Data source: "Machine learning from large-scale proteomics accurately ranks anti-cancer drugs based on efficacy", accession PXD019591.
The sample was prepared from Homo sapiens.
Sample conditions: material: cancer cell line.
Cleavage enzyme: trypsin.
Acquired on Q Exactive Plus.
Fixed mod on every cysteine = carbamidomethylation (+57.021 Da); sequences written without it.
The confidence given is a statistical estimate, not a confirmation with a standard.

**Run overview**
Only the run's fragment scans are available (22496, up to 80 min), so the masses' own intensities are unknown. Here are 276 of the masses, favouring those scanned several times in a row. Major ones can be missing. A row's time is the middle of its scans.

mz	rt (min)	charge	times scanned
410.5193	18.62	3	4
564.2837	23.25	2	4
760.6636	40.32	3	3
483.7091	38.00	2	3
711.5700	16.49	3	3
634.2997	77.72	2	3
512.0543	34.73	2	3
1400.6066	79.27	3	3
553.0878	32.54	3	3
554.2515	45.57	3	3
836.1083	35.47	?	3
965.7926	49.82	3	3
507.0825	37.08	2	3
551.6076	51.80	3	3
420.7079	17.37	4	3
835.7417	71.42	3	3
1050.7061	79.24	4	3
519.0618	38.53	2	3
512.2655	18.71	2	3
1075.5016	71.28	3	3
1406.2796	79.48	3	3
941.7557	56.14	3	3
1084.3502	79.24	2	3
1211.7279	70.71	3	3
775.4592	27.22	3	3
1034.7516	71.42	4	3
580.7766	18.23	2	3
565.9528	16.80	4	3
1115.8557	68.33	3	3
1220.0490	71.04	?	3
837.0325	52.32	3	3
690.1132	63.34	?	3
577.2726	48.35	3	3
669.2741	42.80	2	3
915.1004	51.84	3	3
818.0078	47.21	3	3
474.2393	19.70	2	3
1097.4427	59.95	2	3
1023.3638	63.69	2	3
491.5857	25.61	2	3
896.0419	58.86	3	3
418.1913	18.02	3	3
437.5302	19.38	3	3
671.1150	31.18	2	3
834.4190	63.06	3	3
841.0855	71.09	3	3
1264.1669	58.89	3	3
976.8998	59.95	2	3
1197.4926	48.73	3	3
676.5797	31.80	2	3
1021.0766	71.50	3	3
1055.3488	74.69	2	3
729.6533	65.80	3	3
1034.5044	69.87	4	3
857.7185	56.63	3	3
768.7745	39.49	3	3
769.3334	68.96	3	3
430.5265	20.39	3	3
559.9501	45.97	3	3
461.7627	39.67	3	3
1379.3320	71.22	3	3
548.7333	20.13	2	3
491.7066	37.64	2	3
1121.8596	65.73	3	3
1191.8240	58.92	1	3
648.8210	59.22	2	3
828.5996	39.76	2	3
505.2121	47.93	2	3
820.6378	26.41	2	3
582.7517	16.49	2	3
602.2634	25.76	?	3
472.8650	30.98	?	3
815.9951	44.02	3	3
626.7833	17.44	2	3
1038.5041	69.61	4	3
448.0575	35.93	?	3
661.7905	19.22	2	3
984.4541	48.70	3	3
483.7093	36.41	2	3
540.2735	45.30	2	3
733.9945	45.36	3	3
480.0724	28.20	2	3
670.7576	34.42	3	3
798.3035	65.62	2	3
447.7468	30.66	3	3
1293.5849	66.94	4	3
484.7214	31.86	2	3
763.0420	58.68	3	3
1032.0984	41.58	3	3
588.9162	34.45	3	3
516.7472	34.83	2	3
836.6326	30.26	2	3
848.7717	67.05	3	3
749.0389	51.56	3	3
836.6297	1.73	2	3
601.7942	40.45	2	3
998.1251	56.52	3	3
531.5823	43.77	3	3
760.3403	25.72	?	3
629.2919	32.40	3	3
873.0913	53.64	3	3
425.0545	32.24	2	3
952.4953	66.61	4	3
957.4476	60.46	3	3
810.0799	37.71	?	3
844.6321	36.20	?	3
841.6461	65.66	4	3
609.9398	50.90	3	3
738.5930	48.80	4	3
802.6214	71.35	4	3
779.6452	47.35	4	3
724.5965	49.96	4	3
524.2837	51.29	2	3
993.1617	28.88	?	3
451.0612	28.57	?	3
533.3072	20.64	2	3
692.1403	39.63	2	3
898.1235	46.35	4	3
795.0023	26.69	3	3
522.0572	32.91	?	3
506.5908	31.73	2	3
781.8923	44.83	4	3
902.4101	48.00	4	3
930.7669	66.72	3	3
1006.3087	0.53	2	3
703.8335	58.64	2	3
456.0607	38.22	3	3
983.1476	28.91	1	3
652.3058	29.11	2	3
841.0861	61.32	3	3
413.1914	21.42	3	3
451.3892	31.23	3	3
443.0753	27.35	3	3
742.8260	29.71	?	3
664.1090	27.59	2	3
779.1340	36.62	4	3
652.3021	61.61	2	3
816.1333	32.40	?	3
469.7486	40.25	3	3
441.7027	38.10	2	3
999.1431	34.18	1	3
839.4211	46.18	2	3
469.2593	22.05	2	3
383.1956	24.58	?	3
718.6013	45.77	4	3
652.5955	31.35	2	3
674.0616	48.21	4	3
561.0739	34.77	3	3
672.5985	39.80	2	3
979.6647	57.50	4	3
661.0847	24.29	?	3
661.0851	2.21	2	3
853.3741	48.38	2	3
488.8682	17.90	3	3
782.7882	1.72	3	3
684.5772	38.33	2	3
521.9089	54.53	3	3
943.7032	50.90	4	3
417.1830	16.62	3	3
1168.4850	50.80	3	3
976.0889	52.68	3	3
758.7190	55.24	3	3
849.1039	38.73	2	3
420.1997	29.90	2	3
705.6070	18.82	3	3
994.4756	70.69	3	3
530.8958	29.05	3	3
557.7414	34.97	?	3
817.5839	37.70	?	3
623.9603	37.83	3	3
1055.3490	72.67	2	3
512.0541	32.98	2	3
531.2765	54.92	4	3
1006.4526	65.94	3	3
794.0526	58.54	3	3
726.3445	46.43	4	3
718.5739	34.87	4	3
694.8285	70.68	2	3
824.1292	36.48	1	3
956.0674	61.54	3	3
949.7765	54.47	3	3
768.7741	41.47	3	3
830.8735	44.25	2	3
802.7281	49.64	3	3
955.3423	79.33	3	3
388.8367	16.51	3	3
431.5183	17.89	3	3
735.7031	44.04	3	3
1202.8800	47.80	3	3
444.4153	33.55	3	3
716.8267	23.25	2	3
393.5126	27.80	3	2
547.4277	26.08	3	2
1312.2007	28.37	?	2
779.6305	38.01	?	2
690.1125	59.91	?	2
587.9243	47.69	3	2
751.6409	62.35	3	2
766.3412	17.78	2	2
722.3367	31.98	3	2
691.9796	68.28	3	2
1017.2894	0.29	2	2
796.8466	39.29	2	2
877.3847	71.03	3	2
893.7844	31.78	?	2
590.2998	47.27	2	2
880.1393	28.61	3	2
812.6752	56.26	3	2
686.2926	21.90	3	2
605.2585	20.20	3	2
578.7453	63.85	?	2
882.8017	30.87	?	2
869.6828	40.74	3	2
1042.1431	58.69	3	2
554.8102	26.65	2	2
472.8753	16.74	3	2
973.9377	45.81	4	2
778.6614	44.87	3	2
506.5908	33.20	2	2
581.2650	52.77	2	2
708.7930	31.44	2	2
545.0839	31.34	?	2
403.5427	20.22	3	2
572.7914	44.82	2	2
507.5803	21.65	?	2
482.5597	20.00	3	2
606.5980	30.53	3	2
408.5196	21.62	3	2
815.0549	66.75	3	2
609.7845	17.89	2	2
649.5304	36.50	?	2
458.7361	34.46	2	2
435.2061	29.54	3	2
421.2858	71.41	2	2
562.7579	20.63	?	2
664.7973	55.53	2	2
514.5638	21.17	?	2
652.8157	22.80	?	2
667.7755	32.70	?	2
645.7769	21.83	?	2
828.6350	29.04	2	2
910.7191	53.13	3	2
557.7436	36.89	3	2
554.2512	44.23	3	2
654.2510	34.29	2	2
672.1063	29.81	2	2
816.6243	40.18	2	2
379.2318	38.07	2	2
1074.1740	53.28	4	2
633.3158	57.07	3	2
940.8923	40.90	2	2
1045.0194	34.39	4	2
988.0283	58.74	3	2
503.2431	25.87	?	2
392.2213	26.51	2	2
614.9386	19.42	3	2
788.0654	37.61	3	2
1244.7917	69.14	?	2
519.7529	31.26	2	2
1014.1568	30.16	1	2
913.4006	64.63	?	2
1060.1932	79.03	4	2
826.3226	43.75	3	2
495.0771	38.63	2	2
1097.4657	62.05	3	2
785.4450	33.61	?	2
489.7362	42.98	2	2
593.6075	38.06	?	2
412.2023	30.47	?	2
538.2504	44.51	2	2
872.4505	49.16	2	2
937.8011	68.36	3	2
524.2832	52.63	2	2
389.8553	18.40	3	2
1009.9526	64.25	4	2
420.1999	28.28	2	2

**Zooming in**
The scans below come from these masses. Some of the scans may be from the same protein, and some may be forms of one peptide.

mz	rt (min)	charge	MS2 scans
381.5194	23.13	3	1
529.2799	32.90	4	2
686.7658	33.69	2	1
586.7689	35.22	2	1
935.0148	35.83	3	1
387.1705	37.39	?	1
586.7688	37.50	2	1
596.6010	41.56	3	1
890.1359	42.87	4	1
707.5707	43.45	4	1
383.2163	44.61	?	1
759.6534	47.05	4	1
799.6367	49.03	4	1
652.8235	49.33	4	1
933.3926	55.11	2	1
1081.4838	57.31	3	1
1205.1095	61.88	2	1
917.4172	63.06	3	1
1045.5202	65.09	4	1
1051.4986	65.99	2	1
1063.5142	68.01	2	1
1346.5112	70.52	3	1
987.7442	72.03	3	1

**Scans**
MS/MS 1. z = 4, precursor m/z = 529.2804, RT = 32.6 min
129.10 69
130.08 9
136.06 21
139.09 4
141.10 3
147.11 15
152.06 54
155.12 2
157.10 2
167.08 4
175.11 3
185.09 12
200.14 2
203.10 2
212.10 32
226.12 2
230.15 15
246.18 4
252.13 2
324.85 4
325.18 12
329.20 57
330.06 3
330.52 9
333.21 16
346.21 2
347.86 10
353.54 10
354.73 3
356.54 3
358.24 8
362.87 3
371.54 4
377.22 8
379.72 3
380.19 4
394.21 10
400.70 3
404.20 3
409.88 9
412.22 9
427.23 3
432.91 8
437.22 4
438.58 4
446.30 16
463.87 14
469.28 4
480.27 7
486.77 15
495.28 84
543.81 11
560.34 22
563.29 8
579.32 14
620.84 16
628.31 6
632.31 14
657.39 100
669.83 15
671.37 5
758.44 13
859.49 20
Marked peaks: 147.11 [y1 +K]; 246.18 [y2 +V]; 333.21 [y3 +S]; 446.30 [y4 +I]; 560.34 [y5 +N]; 657.39 [y6 +P]; 329.20 [y6^2+]; 758.44 [y7 +T]; 379.72 [y7^2+]; 859.49 [y8 +T]; 230.15 [b2 +KT]; 358.24 [b3 +K]; 354.73 [b6^2+ +PPR]; 628.31 [b11^2+]; 129.10 [y1-18]; 346.21 [b6-17^2+]; 495.28 [b9-98^2+]; 543.81 [b10-98^2+]; 579.32 [b11-98^2+]; 669.83 [b12-18^2+]; 175.11 [internal-TT-28]; 185.09 [internal-TT-18]; 203.10 [internal-TT]; 212.10 [internal-PN]; 325.18 [internal-PNI]; 412.22 [internal-PNIS]; 563.29 [internal-PPRPD]
Peptide call: KTKPPRPDS[Phospho]PATTPNISVK 99%

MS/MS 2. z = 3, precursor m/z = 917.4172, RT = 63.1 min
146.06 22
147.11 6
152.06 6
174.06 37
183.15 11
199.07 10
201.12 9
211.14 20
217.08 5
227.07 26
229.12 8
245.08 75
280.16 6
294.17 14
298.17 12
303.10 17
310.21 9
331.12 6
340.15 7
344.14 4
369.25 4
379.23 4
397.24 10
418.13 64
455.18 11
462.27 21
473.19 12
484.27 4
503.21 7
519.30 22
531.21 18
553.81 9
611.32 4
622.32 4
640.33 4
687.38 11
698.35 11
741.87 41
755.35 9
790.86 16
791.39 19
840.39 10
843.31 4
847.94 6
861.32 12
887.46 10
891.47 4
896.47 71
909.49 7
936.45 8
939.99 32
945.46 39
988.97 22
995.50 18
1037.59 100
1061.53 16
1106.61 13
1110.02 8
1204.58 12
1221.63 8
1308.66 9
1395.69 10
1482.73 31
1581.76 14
Marked peaks: 147.11 [y1 +K]; 462.27 [y4 +PAF]; 687.38 [y6 +PQ]; 1037.59 [y9 +PPR]; 519.30 [y9^2+]; 1204.58 [y10 +S[Phospho]]; 790.86 [y14^2+]; 840.39 [y15^2+ +V]; 945.46 [y17^2+ +PL]; 988.97 [y18^2+ +S]; 174.06 [b1 +[Acetyl]-M]; 303.10 [b2 +E]; 418.13 [b3 +D]; 531.21 [b4 +L]; 861.32 [b7 +DQS]; 1106.61 [y10-98]; 553.81 [y10-98^2+]; 1221.63 [y11-98]; 611.32 [y11-98^2+]; 1308.66 [y12-98]; 1395.69 [y13-98]; 698.35 [y13-98^2+]; 1482.73 [y14-98]; 741.87 [y14-98^2+]; 847.94 [y16-98^2+]; 896.47 [y17-98^2+]; 936.45 [y17-18^2+]; 939.99 [y18-98^2+]; 1061.53 [y20-98^2+]; 843.31 [b7-18]; 146.06 [a1]; 503.21 [a4]; 183.15 [internal-PL-28]; 201.12 [internal-DL-28]; 211.14 [internal-PL]; 217.08 [internal-ED-28]; 227.07 [internal-ED-18]; 229.12 [internal-DL]; 245.08 [internal-ED]; 280.16 [internal-SPL-18]; 298.17 [internal-SPL]; 310.21 [internal-PLV]; 331.12 [internal-DQS]; 344.14 [internal-DLD]; 397.24 [internal-SPLV]; 473.19 [internal-EDLD]; 484.27 [internal-PLVSS]
Peptide call: [Acetyl]-MEDLDQSPLVSSSDS[Phospho]PPRPQPAFK 99%

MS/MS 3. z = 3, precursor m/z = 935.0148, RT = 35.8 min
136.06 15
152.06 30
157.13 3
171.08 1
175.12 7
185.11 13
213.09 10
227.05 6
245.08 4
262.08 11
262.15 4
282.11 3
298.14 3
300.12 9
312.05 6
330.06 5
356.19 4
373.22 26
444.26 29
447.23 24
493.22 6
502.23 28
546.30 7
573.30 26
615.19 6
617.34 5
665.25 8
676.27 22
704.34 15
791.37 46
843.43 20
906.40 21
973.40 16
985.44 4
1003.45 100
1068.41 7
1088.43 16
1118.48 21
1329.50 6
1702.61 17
Marked peaks: 175.12 [y1 +R]; 373.22 [y3 +PT]; 444.26 [y4 +A]; 573.30 [y5 +E]; 704.34 [y6 +M]; 791.37 [y7 +S]; 906.40 [y8 +D]; 1003.45 [y9 +P]; 502.23 [y9^2+]; 1118.48 [y10 +D]; 262.08 [b2 +TC]; 676.27 [b5 +EER]; 973.40 [b8 +PAE]; 1088.43 [b9 +D]; 356.19 [y3-17]; 985.44 [y9-18]; 493.22 [y9-18^2+]; 1329.50 [b12-98]; 665.25 [b12-98^2+]; 1702.61 [b15-98]; 213.09 [internal-DP]; 245.08 [internal-ED]; 282.11 [internal-PDS-18]; 298.14 [internal-PAE]; 300.12 [internal-PDS]
Peptide call: TCEERPAEDGS[Phospho]DEEDPDSMEAPTR 99%

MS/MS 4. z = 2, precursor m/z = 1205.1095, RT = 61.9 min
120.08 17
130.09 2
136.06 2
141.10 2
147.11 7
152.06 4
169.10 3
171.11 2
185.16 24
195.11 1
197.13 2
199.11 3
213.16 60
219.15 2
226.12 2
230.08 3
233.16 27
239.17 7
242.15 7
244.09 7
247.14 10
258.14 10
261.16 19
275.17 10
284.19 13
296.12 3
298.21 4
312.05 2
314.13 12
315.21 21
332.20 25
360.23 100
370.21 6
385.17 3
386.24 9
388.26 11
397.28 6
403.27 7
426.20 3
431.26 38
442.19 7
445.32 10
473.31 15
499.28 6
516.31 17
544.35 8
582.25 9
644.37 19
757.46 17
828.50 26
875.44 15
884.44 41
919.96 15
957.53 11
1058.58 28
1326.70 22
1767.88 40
Marked peaks: 147.11 [y1 +K]; 275.17 [y2 +Q]; 388.26 [y3 +L]; 516.31 [y4 +Q]; 644.37 [y5 +Q]; 757.46 [y6 +L]; 828.50 [y7 +A]; 957.53 [y8 +E]; 1058.58 [y9 +T]; 213.16 [b2 +IV]; 360.23 [b3 +F]; 473.31 [b4 +I]; 544.35 [b5 +A]; 130.09 [y1-17]; 258.14 [y2-17]; 1326.70 [y12-98]; 1767.88 [y16-98]; 884.44 [y16-98^2+]; 919.96 [y17-98^2+]; 185.16 [a2]; 445.32 [a4]; 141.10 [internal-AP-28]; 169.10 [internal-AP]; 171.11 [internal-PT-28]; 199.11 [internal-PT]; 219.15 [internal-VF-28]; 233.16 [internal-FI-28]; 242.15 [internal-LQ]; 244.09 [internal-DQ]; 247.14 [internal-VF]; 261.16 [internal-FI]; 296.12 [internal-PTD-18]; 314.13 [internal-PTD]; 332.20 [internal-FIA]; 370.21 [internal-LQQ]; 385.17 [internal-APTD]; 431.26 [internal-VFIA]; 442.19 [internal-PTDQ]; 120.08 [F immonium]
Peptide call: IVFIAPTDQGT[Phospho]QTEALQQLQK 90%

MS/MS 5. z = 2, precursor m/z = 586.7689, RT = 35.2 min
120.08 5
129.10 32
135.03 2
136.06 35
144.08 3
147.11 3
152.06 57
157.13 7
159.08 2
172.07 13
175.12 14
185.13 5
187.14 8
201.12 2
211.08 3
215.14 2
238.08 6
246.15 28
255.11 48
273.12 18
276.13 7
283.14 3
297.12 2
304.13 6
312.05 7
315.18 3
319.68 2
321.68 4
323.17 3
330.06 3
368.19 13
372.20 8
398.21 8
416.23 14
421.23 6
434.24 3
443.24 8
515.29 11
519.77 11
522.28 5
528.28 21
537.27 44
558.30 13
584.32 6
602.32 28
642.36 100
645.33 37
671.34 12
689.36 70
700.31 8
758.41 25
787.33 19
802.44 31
Marked peaks: 175.12 [y1 +R]; 246.15 [y2 +A]; 700.31 [y6]; 787.33 [y7 +S]; 172.07 [b2 +NG]; 273.12 [b3 +T]; 315.18 [y3-98]; 416.23 [y4-98]; 515.29 [y5-98]; 602.32 [y6-98]; 689.36 [y7-98]; 802.44 [y8-98]; 255.11 [b3-18]; 368.19 [b4-18]; 144.08 [a2]
Peptide call: NGTLSSVTS[Phospho]AR 85%; or NGTLSSVT[Phospho]SAR 10%; or NGTLSS[Phospho]VTSAR 5%
Too few site-determining ions to place the modification firmly.

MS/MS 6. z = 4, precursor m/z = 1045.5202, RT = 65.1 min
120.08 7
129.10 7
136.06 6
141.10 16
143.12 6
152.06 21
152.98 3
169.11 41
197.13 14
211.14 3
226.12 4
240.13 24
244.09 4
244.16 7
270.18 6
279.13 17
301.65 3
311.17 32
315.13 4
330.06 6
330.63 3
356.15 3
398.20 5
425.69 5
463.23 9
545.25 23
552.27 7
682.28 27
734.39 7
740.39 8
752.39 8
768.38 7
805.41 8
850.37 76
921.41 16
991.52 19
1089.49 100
Marked peaks: 244.16 [y2 +PK]; 682.28 [y6]; 850.37 [y8 +PA]; 425.69 [y8^2+]; 921.41 [y9 +A]; 1089.49 [y11 +PA]; 545.25 [y11^2+]; 270.18 [b3 +GLV]; 129.10 [y1-18]; 752.39 [y8-98]; 991.52 [y11-98]; 143.12 [a2]; 197.13 [internal-PV]; 211.14 [internal-PI]; 240.13 [internal-APA]; 244.09 [internal-DQ]; 311.17 [internal-PVN]; 398.20 [internal-PVNS]; 120.08 [F immonium]
Peptide call: GLVM[Oxidation]QCSQLLVKPISADQMFVSAPVNSTAPAAPAPSSS[Phospho]PK with an M+1 precursor 35%; or GLVM[Oxidation]QCSQLLVKPISADQMFVSAPVNSTAPAAPAPSS[Phospho]SPK with an M+1 precursor 10%; or GLVMQCSQLLVKPISADQM[Oxidation]FVSAPVNSTAPAAPAPS[Phospho]SSPK with an M+1 precursor 5%; or GLVM[Oxidation]QCSQLLVKPISADQMFVSAPVNSTAPAAPAPS[Phospho]SSPK with an M+1 precursor 5%
Too few site-determining ions to place the modification firmly.

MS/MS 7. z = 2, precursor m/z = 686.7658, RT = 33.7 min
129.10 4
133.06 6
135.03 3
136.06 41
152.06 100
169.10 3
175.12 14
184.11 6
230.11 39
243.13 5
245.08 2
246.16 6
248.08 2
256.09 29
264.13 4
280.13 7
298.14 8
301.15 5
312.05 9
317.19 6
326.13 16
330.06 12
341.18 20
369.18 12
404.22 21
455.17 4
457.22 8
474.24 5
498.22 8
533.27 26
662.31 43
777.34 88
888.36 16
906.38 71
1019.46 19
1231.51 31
Marked peaks: 175.12 [y1 +R]; 246.16 [y2 +A]; 317.19 [y3 +A]; 404.22 [y4 +S]; 533.27 [y5 +E]; 662.31 [y6 +E]; 777.34 [y7 +D]; 906.38 [y8 +E]; 1019.46 [y9 +L]; 888.36 [y8-18]; 256.09 [b3-98]; 369.18 [b4-98]; 498.22 [b5-98]; 230.11 [internal-SAA]; 243.13 [internal-LE]; 245.08 [internal-ED]
Peptide call: AS[Phospho]DLEDEESAAR 99%

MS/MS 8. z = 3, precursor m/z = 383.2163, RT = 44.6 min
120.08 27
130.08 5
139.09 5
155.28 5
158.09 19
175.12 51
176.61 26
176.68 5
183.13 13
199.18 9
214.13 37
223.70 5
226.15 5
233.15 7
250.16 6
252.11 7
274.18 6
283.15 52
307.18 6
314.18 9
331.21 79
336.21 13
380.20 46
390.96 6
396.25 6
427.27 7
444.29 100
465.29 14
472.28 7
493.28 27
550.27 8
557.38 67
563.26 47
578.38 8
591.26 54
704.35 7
Marked peaks: 175.12 [y1 +R]; 331.21 [y3 +GV]; 444.29 [y4 +I]; 557.38 [y5 +L]; 214.13 [b2 +RG]; 591.26 [b5 +S[Phospho]PL]; 704.35 [b6 +L]; 158.09 [y1-17]; 314.18 [y3-17]; 427.27 [y4-17]; 283.15 [b3-98]; 380.20 [b4-98]; 493.28 [b5-98]
Peptide call: RGS[Phospho]PLLIGVR 99%

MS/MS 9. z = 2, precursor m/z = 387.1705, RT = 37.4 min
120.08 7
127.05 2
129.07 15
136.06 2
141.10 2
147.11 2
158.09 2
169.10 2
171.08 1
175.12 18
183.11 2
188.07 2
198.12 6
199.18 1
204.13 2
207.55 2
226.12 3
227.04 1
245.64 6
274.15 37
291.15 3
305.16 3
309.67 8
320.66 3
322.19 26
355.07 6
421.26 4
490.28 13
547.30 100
Marked peaks: 175.12 [y1 +R]; 322.19 [y2 +F]; 421.26 [y3 +V]; 129.07 [b2 +GA]; 305.16 [y2-17]; 490.28 [y4-98]; 245.64 [y4-98^2+]; 547.30 [y5-98]; 274.15 [y5-98^2+]; 309.67 [y6-98^2+]; 158.09 [a3]; 120.08 [F immonium]
Peptide call: GAGS[Phospho]VFR 99%

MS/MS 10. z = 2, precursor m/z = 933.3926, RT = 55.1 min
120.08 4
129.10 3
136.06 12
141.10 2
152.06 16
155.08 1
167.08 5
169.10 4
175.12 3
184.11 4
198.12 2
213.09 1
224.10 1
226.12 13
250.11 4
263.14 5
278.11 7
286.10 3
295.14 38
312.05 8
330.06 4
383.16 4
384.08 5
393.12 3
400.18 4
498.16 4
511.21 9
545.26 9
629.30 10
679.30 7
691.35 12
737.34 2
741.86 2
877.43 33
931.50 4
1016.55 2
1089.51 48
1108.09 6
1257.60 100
Marked peaks: 263.14 [y2 +PF]; 691.35 [y6]; 877.43 [y7 +W]; 1089.51 [y9 +PD]; 545.26 [y9^2+]; 1257.60 [y11 +PA]; 629.30 [y11^2+]; 741.86 [y13^2+ +PQ]; 384.08 [b3 +SES[Phospho]]; 286.10 [b3-98]; 383.16 [b4-98]; 511.21 [b5-98]; 679.30 [b7-98]; 141.10 [internal-PA-28]; 169.10 [internal-PA]; 198.12 [internal-PQ-28]; 213.09 [internal-PD]; 226.12 [internal-PQ]; 393.12 [internal-S[Phospho]PQ]; 120.08 [F immonium]
Peptide call: SES[Phospho]PQPAPDWGSQRPF 70%; or S[Phospho]ESPQPAPDWGSQRPF 20%
Too few site-determining ions to place the modification firmly.

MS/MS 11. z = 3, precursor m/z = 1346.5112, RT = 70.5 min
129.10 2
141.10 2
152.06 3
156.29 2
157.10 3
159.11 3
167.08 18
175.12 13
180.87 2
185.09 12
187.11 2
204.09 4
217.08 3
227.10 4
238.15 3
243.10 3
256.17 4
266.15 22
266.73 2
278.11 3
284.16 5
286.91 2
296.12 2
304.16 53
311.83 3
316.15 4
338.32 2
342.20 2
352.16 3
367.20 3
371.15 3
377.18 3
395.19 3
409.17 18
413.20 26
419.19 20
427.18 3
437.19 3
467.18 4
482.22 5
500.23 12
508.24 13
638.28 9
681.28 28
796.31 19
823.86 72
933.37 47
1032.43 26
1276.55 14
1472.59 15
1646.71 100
Marked peaks: 175.12 [y1 +R]; 304.16 [y2 +E]; 419.19 [y3 +D]; 681.28 [y5 +FD]; 796.31 [y6 +D]; 933.37 [y7 +H]; 467.18 [y7^2+]; 1032.43 [y8 +V]; 1276.55 [y10 +ML]; 1646.71 [y14]; 823.86 [y14^2+]; 243.10 [b2 +[Acetyl]-AE]; 427.18 [b4 +PS]; 1472.59 [y27-98^2+]; 409.17 [b4-18]; 508.24 [b5-18]; 157.10 [internal-PS-28]; 159.11 [internal-SV-28]; 167.08 [internal-PS-18]; 185.09 [internal-PS]; 187.11 [internal-SV]; 217.08 [internal-ES]; 227.10 [internal-EP]; 266.15 [internal-PSV-18]; 284.16 [internal-PSV]; 316.15 [internal-SVE]; 352.16 [internal-VHD]; 371.15 [internal-DPSA]; 413.20 [internal-EPSV]; 500.23 [internal-PSVES]
Peptide call: [Acetyl]-AEPSVESSS[Phospho]PGGSATS[Phospho]DDHEFDPSADMLVHDFDDER 20%; or [Acetyl]-AEPSVESSS[Phospho]PGGS[Phospho]ATSDDHEFDPSADMLVHDFDDER 20%; or [Acetyl]-AEPSVESSS[Phospho]PGGSAT[Phospho]SDDHEFDPSADMLVHDFDDER 10%
Too few site-determining ions to place the modification firmly.

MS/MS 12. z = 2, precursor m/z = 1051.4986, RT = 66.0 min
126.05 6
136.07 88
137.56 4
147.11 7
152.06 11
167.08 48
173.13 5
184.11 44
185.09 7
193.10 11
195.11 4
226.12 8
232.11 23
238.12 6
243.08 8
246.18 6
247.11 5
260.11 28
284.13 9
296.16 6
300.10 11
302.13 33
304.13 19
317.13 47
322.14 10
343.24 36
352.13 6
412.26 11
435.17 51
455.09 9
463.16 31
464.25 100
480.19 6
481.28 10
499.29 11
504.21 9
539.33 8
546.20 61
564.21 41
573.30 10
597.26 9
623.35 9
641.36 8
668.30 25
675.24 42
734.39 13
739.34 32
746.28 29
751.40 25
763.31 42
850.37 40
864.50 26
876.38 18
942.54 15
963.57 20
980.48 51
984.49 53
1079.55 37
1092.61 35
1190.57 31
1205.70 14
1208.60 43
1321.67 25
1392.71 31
Marked peaks: 147.11 [y1 +K]; 246.18 [y2 +V]; 343.24 [y3 +P]; 597.26 [y5 +SS[Phospho]]; 668.30 [y6 +A]; 739.34 [y7 +A]; 980.48 [y9 +IQ]; 1079.55 [y10 +V]; 1208.60 [y11 +E]; 1321.67 [y12 +I]; 1392.71 [y13 +A]; 260.11 [b2 +QM]; 317.13 [b3 +G]; 480.19 [b4 +Y]; 412.26 [y4-98]; 499.29 [y5-98]; 641.36 [y7-98]; 850.37 [y8-17]; 1190.57 [y11-18]; 243.08 [b2-17]; 300.10 [b3-17]; 463.16 [b4-17]; 564.21 [b5-17]; 763.31 [b7-18]; 876.38 [b8-18]; 232.11 [a2]; 284.13 [internal-TEA-18]; 302.13 [internal-TEA]; 304.13 [internal-GYT-18]; 322.14 [internal-GYT]; 352.13 [internal-MGY]; 136.07 [Y immonium]
Peptide call: QMGYTEAIEVIQAASS[Phospho]PVK 95%

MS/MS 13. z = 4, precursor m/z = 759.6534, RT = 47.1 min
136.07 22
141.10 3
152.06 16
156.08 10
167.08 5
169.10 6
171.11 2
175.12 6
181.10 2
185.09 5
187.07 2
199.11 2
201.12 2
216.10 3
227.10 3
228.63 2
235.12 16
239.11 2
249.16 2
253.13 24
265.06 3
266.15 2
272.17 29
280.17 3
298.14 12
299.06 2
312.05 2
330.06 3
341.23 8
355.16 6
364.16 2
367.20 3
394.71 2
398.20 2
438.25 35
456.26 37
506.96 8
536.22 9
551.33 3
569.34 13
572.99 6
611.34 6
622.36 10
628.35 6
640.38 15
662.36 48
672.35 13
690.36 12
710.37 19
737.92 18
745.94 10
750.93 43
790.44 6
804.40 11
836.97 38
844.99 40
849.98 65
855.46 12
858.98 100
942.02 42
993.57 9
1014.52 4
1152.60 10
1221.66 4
Marked peaks: 175.12 [y1 +R]; 272.17 [y2 +P]; 456.26 [y4 +PS]; 228.63 [y4^2+]; 569.34 [y5 +L]; 640.38 [y6 +A]; 855.46 [y8 +SQ]; 341.23 [b3 +ALR]; 506.96 [b15^3+]; 858.98 [b17^2+ +PT]; 572.99 [b17^3+]; 438.25 [y4-18]; 551.33 [y5-18]; 622.36 [y6-18]; 1221.66 [y12-98]; 611.34 [y12-98^2+]; 750.93 [b15-18^2+]; 849.98 [b17-18^2+]; 942.02 [b19-18^2+]; 167.08 [internal-PS-18]; 171.11 [internal-TP-28]; 181.10 [internal-TP-18]; 185.09 [internal-PS]; 199.11 [internal-TP]; 201.12 [internal-SL]; 216.10 [internal-SQ]; 235.12 [internal-PH]
Peptide call: ALRPPHGPPRPGALTPTPSLS[Phospho]SQALPSPR 35%; or ALRPPHGPPRPGALTPTPS[Phospho]LSSQALPSPR 25%; or ALRPPHGPPRPGALT[Phospho]PTPSLSSQALPSPR 20%
Too few site-determining ions to place the modification firmly.

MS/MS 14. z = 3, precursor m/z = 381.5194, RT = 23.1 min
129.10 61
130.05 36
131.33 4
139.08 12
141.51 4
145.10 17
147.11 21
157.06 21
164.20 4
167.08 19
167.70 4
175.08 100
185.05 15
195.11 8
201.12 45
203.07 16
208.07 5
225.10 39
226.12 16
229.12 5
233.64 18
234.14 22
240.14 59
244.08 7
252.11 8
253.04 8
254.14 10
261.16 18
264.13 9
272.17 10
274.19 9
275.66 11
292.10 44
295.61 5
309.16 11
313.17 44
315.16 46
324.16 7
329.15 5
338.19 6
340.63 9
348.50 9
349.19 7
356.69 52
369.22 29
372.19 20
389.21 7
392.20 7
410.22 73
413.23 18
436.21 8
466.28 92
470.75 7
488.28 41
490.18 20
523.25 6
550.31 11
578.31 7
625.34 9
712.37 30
Marked peaks: 147.11 [y1 +K]; 261.16 [y2 +N]; 389.21 [y3 +Q]; 195.11 [y3^2+]; 488.28 [y4 +V]; 625.34 [y5 +H]; 313.17 [y5^2+]; 712.37 [y6 +S]; 356.69 [y6^2+]; 413.23 [y7^2+ +L]; 470.75 [y8^2+ +D]; 203.07 [b2 +DS]; 129.10 [y1-18]; 372.19 [y3-17]; 185.05 [b2-18]; 324.16 [internal-SHV]
Peptide call: DSDLSHVQNK 99%

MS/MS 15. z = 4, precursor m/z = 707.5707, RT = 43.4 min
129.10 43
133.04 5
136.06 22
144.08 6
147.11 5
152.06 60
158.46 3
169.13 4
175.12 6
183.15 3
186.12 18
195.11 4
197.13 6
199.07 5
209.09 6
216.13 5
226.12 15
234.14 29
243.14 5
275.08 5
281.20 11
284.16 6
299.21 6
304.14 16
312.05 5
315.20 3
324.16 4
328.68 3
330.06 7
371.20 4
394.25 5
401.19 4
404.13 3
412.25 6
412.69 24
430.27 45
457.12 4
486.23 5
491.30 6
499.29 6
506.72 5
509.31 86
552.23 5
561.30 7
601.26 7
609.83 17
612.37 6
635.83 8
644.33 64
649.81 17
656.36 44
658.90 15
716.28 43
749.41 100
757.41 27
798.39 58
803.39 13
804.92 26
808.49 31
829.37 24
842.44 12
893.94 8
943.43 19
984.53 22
Marked peaks: 147.11 [y1 +K]; 234.14 [y2 +S]; 430.27 [y4 +PV]; 656.36 [y6 +PE]; 328.68 [y6^2+]; 757.41 [y7 +T]; 984.53 [y9 +NI]; 561.30 [y10^2+ +H]; 609.83 [y11^2+ +P]; 798.39 [y14^2+ +PLS[Phospho]]; 243.14 [b2 +NK]; 371.20 [b3 +Q]; 486.23 [b4 +D]; 601.26 [b5 +D]; 716.28 [b6 +D]; 829.37 [b7 +L]; 552.23 [b9^2+ +NC]; 129.10 [y1-18]; 216.13 [y2-18]; 315.20 [y3-18]; 412.25 [y4-18]; 644.33 [y12-98^2+]; 749.41 [y14-98^2+]; 893.94 [y16-98^2+]; 226.12 [b2-17]; 169.13 [internal-PV-28]; 197.13 [internal-PV]; 275.08 [internal-NC]; 284.16 [internal-PVS]; 324.16 [internal-PEP]; 404.13 [internal-NCE]; 133.04 [C(cam) immonium]
Peptide call: NKQDDDLNCEPLS[Phospho]PHNITPEPVSK 99%

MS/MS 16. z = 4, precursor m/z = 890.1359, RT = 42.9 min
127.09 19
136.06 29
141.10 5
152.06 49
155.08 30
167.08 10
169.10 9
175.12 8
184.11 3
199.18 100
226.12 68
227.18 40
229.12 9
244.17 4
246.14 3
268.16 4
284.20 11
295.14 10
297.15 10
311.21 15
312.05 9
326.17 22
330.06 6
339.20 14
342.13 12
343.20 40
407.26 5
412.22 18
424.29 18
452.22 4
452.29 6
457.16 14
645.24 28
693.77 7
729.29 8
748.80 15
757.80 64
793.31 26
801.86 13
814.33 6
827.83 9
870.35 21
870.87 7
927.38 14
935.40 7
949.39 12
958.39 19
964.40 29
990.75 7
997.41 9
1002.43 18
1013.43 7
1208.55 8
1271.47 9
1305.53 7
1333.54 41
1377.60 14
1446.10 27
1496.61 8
Marked peaks: 246.14 [y2 +QV]; 343.20 [y3 +P]; 227.18 [b2 +LL]; 284.20 [b3 +G]; 452.29 [b5 +PA]; 870.87 [b17^2+]; 1305.53 [b25^2+]; 229.12 [y2-17]; 326.17 [y3-17]; 412.22 [y4-98]; 1208.55 [y11-98]; 964.40 [y17-18^2+]; 199.18 [a2]; 424.29 [a5]; 226.12 [internal-GPA]; 268.16 [internal-LGP]; 297.15 [internal-PQA]; 339.20 [internal-LGPA]; 342.13 [internal-PED]; 457.16 [internal-PEDD]
Peptide call: LLGPAPEDDGGHNDHSQPQASQDQDSHTLS[Phospho]PQV 75%; or LLGPAPEDDGGHNDHSQPQASQDQDS[Phospho]HTLSPQV 10%
Too few site-determining ions to place the modification firmly.

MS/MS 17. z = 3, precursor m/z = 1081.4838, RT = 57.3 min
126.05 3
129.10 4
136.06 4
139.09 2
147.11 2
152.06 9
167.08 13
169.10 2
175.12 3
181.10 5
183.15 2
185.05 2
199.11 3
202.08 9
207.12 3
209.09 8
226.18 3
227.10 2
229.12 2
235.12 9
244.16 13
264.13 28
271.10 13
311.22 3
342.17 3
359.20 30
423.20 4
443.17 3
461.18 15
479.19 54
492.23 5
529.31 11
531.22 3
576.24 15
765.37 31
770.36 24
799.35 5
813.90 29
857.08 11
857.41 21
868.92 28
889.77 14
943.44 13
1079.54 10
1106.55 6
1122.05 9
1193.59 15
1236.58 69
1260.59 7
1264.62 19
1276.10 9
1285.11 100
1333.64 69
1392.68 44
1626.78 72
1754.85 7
Marked peaks: 175.12 [y1 +R]; 359.20 [y3 +PS]; 529.31 [y5 +GL]; 1106.55 [y10]; 1193.59 [y11 +S]; 1264.62 [y12 +A]; 1392.68 [y14 +GA]; 765.37 [y15^2+ +H]; 1626.78 [y16 +P]; 813.90 [y16^2+]; 1754.85 [y17 +Q]; 1236.58 [y24^2+]; 1285.11 [y25^2+ +P]; 1333.64 [y26^2+ +P]; 209.09 [b2 +[Gln->pyro-Glu]-QP]; 342.17 [y3-17]; 868.92 [y17-18^2+]; 1276.10 [y25-18^2+]; 479.19 [b5-98]; 576.24 [b6-98]; 181.10 [a2]; 202.08 [internal-SN]; 207.12 [internal-PH-28]; 235.12 [internal-PH]; 423.20 [internal-PPPM]
Peptide call: [Gln->pyro-Glu]-QPSNS[Phospho]PPPMSSAMIQPHGAASSSQFQGLPSR 60%; or [Gln->pyro-Glu]-QPS[Phospho]NSPPPMSSAMIQPHGAASSSQFQGLPSR 30%
Too few site-determining ions to place the modification firmly.

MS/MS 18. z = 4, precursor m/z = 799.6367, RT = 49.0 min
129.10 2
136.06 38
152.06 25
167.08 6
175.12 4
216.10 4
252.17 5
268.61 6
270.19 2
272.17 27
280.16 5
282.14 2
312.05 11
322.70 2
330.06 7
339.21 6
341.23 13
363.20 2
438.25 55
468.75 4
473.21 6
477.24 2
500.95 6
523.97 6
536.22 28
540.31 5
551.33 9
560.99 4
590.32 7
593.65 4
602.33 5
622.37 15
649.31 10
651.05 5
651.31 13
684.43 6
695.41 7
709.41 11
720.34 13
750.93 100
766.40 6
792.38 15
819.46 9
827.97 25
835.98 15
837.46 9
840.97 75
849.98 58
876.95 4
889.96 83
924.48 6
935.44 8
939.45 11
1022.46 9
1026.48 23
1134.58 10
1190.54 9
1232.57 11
Marked peaks: 175.12 [y1 +R]; 272.17 [y2 +P]; 536.22 [y4 +PS[Phospho]]; 268.61 [y4^2+]; 649.31 [y5 +L]; 720.34 [y6 +A]; 935.44 [y8 +SQ]; 1022.46 [y9 +S]; 341.23 [b3 +ALR]; 540.31 [b10^2+]; 709.41 [b14^2+]; 438.25 [y4-98]; 551.33 [y5-98]; 622.37 [y6-98]; 837.46 [y8-98]; 924.48 [y9-98]; 651.31 [y12-98^2+]; 750.93 [b15-98^2+]; 849.98 [b17-98^2+]; 889.96 [b17-18^2+]; 216.10 [internal-SQ]; 270.19 [internal-LR]
Peptide call: ALRPPHGPPRPGALT[Phospho]PTPS[Phospho]LSSQALPS[Phospho]PR 65%; or ALRPPHGPPRPGALT[Phospho]PT[Phospho]PSLSSQALPS[Phospho]PR 20%
Too few site-determining ions to place the modification firmly.

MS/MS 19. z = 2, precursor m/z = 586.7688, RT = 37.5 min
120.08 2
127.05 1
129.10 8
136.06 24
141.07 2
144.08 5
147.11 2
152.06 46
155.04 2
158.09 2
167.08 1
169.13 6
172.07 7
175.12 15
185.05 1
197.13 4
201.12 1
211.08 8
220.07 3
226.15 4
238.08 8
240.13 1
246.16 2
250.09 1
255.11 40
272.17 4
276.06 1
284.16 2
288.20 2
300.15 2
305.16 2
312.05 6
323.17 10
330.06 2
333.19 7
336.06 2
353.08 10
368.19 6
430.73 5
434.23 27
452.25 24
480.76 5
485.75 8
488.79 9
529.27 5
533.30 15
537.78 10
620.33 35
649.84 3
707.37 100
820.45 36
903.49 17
Same precursor as scan 5, but 2 min later. A modification may sit on another residue here, which would move the fragments between the two sites. Recurring here: scan 5's b2, y1 and y2.
Marked peaks: 175.12 [y1 +R]; 246.16 [y2 +A]; 333.19 [y3 +S]; 434.23 [y4 +T]; 533.30 [y5 +V]; 620.33 [y6 +S]; 707.37 [y7 +S]; 820.45 [y8 +L]; 172.07 [b2 +NG]; 353.08 [b3 +T[Phospho]]; 158.09 [y1-17]; 903.49 [y9-98]; 452.25 [y9-98^2+]; 480.76 [y10-98^2+]; 155.04 [b2-17]; 255.11 [b3-98]; 336.06 [b3-17]; 368.19 [b4-98]; 144.08 [a2]; 537.78 [precursor-98^2+]; 201.12 [internal-LS]
Peptide call: NGT[Phospho]LSSVTSAR 99%

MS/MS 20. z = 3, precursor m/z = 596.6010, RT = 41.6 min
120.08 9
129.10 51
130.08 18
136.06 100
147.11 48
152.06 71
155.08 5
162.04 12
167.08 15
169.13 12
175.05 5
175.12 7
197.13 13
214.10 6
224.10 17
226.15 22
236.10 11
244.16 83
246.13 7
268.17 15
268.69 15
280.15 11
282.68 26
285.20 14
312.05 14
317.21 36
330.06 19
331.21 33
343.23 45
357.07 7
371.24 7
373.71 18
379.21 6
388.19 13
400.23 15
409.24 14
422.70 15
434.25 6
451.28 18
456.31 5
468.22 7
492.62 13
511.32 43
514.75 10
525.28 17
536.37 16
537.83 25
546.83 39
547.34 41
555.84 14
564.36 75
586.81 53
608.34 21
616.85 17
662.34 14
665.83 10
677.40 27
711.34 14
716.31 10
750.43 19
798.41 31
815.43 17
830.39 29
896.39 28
Marked peaks: 147.11 [y1 +K]; 244.16 [y2 +P]; 511.32 [y5 +PGL]; 388.19 [y7^2+ +PS[Phospho]]; 285.20 [b2 +KR]; 662.34 [b5 +PS[Phospho]L]; 129.10 [y1-18]; 130.08 [y1-17]; 226.15 [y2-18]; 677.40 [y7-98]; 422.70 [y8-98^2+]; 514.75 [y10-98^2+]; 268.17 [b2-17]; 451.28 [b4-98]; 564.36 [b5-98]; 282.68 [b5-98^2+]; 331.21 [b6-98^2+]
Peptide call: KRPS[Phospho]LPSS[Phospho]PS[Phospho]PGLPK 90%; or KRPS[Phospho]LPS[Phospho]SPS[Phospho]PGLPK 5%
Too few site-determining ions to place the modification firmly.

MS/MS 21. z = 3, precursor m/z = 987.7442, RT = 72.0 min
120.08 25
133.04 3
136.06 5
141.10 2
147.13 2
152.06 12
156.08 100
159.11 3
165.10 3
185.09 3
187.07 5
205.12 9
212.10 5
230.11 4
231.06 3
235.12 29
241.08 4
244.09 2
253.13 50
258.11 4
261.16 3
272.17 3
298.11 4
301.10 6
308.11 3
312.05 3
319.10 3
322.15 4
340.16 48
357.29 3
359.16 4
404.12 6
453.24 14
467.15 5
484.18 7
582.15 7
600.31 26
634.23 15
Marked peaks: 156.08 [y1 +H]; 253.13 [y2 +P]; 340.16 [y3 +S]; 453.24 [y4 +L]; 600.31 [y5 +F]; 582.15 [b5]; 235.12 [y2-18]; 322.15 [y3-18]; 298.11 [b3-98]; 484.18 [b5-98]; 185.09 [internal-SP]; 187.07 [internal-GE]; 212.10 [internal-TQ-18]; 230.11 [internal-TQ]; 244.09 [internal-DQ]; 258.11 [internal-QE]; 261.16 [internal-LF]; 301.10 [internal-CSA-18]; 308.11 [internal-FC]; 319.10 [internal-CSA]; 359.16 [internal-TQE]; 404.12 [internal-CDQ]; 120.08 [F immonium]; 133.04 [C(cam) immonium]
Peptide call: NNS[Phospho]GEAGGAATQELFCSACDQLFLSPH 85%

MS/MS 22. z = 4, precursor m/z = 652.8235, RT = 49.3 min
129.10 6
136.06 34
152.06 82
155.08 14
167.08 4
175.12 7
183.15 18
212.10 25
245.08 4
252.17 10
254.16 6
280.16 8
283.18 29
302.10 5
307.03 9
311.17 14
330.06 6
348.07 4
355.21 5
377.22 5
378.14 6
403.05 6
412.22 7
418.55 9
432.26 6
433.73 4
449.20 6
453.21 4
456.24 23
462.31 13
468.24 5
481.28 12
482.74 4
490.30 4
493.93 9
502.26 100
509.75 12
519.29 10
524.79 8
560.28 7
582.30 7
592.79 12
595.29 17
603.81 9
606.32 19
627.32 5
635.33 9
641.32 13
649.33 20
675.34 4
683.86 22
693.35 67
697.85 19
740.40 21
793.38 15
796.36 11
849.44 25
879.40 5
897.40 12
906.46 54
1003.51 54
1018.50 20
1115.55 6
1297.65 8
Marked peaks: 175.12 [y1 +R]; 432.26 [y4 +GLS]; 519.29 [y5 +S]; 606.32 [y6 +S]; 693.35 [y7 +S]; 849.44 [y9 +GV]; 906.46 [y10 +G]; 1003.51 [y11 +P]; 502.26 [y11^2+]; 675.34 [y20^3+]; 793.38 [b8]; 1018.50 [b10 +PQ]; 509.75 [b10^2+]; 1115.55 [b11 +P]; 1297.65 [b13-98]; 649.33 [b13-98^2+]; 697.85 [b14-98^2+]; 183.15 [a2]; 155.08 [internal-PG]; 212.10 [internal-PGG]; 311.17 [internal-PGGV]; 378.14 [internal-PIS[Phospho]]
Peptide call: LPTTDGAHPQPIS[Phospho]PIPGGVSSSGLSR 99%

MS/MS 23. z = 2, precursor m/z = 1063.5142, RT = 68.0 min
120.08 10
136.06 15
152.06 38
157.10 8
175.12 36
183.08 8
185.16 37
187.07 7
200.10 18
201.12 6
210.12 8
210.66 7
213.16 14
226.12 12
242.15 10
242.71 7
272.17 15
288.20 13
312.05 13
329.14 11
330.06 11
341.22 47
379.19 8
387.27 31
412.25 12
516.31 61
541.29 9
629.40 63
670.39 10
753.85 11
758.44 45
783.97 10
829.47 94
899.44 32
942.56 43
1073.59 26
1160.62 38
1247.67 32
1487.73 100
Marked peaks: 175.12 [y1 +R]; 288.20 [y2 +L]; 387.27 [y3 +V]; 516.31 [y4 +E]; 629.40 [y5 +I]; 758.44 [y6 +E]; 829.47 [y7 +A]; 942.56 [y8 +L]; 1073.59 [y9 +M]; 1160.62 [y10 +S]; 1247.67 [y11 +S]; 213.16 [b2 +VI]; 341.22 [b3 +Q]; 412.25 [b4 +A]; 541.29 [b5 +E]; 1487.73 [y14-98]; 185.16 [a2]; 187.07 [internal-EG]; 200.10 [internal-QA]; 242.15 [internal-IQ]; 329.14 [internal-QAE]
Peptide call: VIQAEGS[Phospho]NSSMLAEIEVLR 95%

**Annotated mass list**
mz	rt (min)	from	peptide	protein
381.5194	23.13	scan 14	DSDLSHVQNK	SYNCRIP
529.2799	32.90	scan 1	KTKPPRPDS[Phospho]PATTPNISVK	ELF1
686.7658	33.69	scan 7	AS[Phospho]DLEDEESAAR	ZC3H18
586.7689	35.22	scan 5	NGTLSSVTS[Phospho]AR (site uncertain)	ESAM
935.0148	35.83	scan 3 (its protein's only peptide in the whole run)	TCEERPAEDGS[Phospho]DEEDPDSMEAPTR	WDR55 (rests on one peptide)
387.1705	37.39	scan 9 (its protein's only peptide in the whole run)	GAGS[Phospho]VFR	RPL8 (rests on one peptide)
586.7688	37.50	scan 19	NGT[Phospho]LSSVTSAR	ESAM
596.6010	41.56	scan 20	KRPS[Phospho]LPSS[Phospho]PS[Phospho]PGLPK (site uncertain)	TGFB1I1
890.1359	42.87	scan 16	LLGPAPEDDGGHNDHSQPQASQDQDSHTLS[Phospho]PQV (uncertain)	ZNF592, if the peptide is right
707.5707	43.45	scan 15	NKQDDDLNCEPLS[Phospho]PHNITPEPVSK	ATF7IP
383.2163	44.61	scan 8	RGS[Phospho]PLLIGVR	GFPT1 (or a close relative)
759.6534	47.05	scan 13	ALRPPHGPPRPGALTPTPSLS[Phospho]SQALPSPR (site uncertain)	ESAM
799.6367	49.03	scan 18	ALRPPHGPPRPGALT[Phospho]PTPS[Phospho]LSSQALPS[Phospho]PR (site uncertain)	ESAM
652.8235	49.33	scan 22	LPTTDGAHPQPIS[Phospho]PIPGGVSSSGLSR	ESAM
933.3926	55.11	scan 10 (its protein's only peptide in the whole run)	SES[Phospho]PQPAPDWGSQRPF (site uncertain)	HAX1 (rests on one peptide)
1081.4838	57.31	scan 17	[Gln->pyro-Glu]-QPSNS[Phospho]PPPMSSAMIQPHGAASSSQFQGLPSR (site uncertain)	SIK3
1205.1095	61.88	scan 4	IVFIAPTDQGT[Phospho]QTEALQQLQK	MPP1
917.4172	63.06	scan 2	[Acetyl]-MEDLDQSPLVSSSDS[Phospho]PPRPQPAFK	RTN4
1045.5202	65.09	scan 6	GLVM[Oxidation]QCSQLLVKPISADQMFVSAPVNSTAPAAPAPSSS[Phospho]PK with an M+1 precursor (only a guess)	ZNF592, if the peptide is right
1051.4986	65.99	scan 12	QMGYTEAIEVIQAASS[Phospho]PVK	NFKB1
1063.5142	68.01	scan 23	VIQAEGS[Phospho]NSSMLAEIEVLR	LUZP1
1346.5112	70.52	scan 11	[Acetyl]-AEPSVESSS[Phospho]PGGSATS[Phospho]DDHEFDPSADMLVHDFDDER (only a guess)	MIER1, if the peptide is right
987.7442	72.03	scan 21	NNS[Phospho]GEAGGAATQELFCSACDQLFLSPH	ZNF574

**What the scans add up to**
- Scans 5, 13, 18, 19 and 22: 3 peptides of Endothelial cell-selective adhesion molecule (ESAM, Q96AP7). These scans cover residues 307-372 of its 390 residues.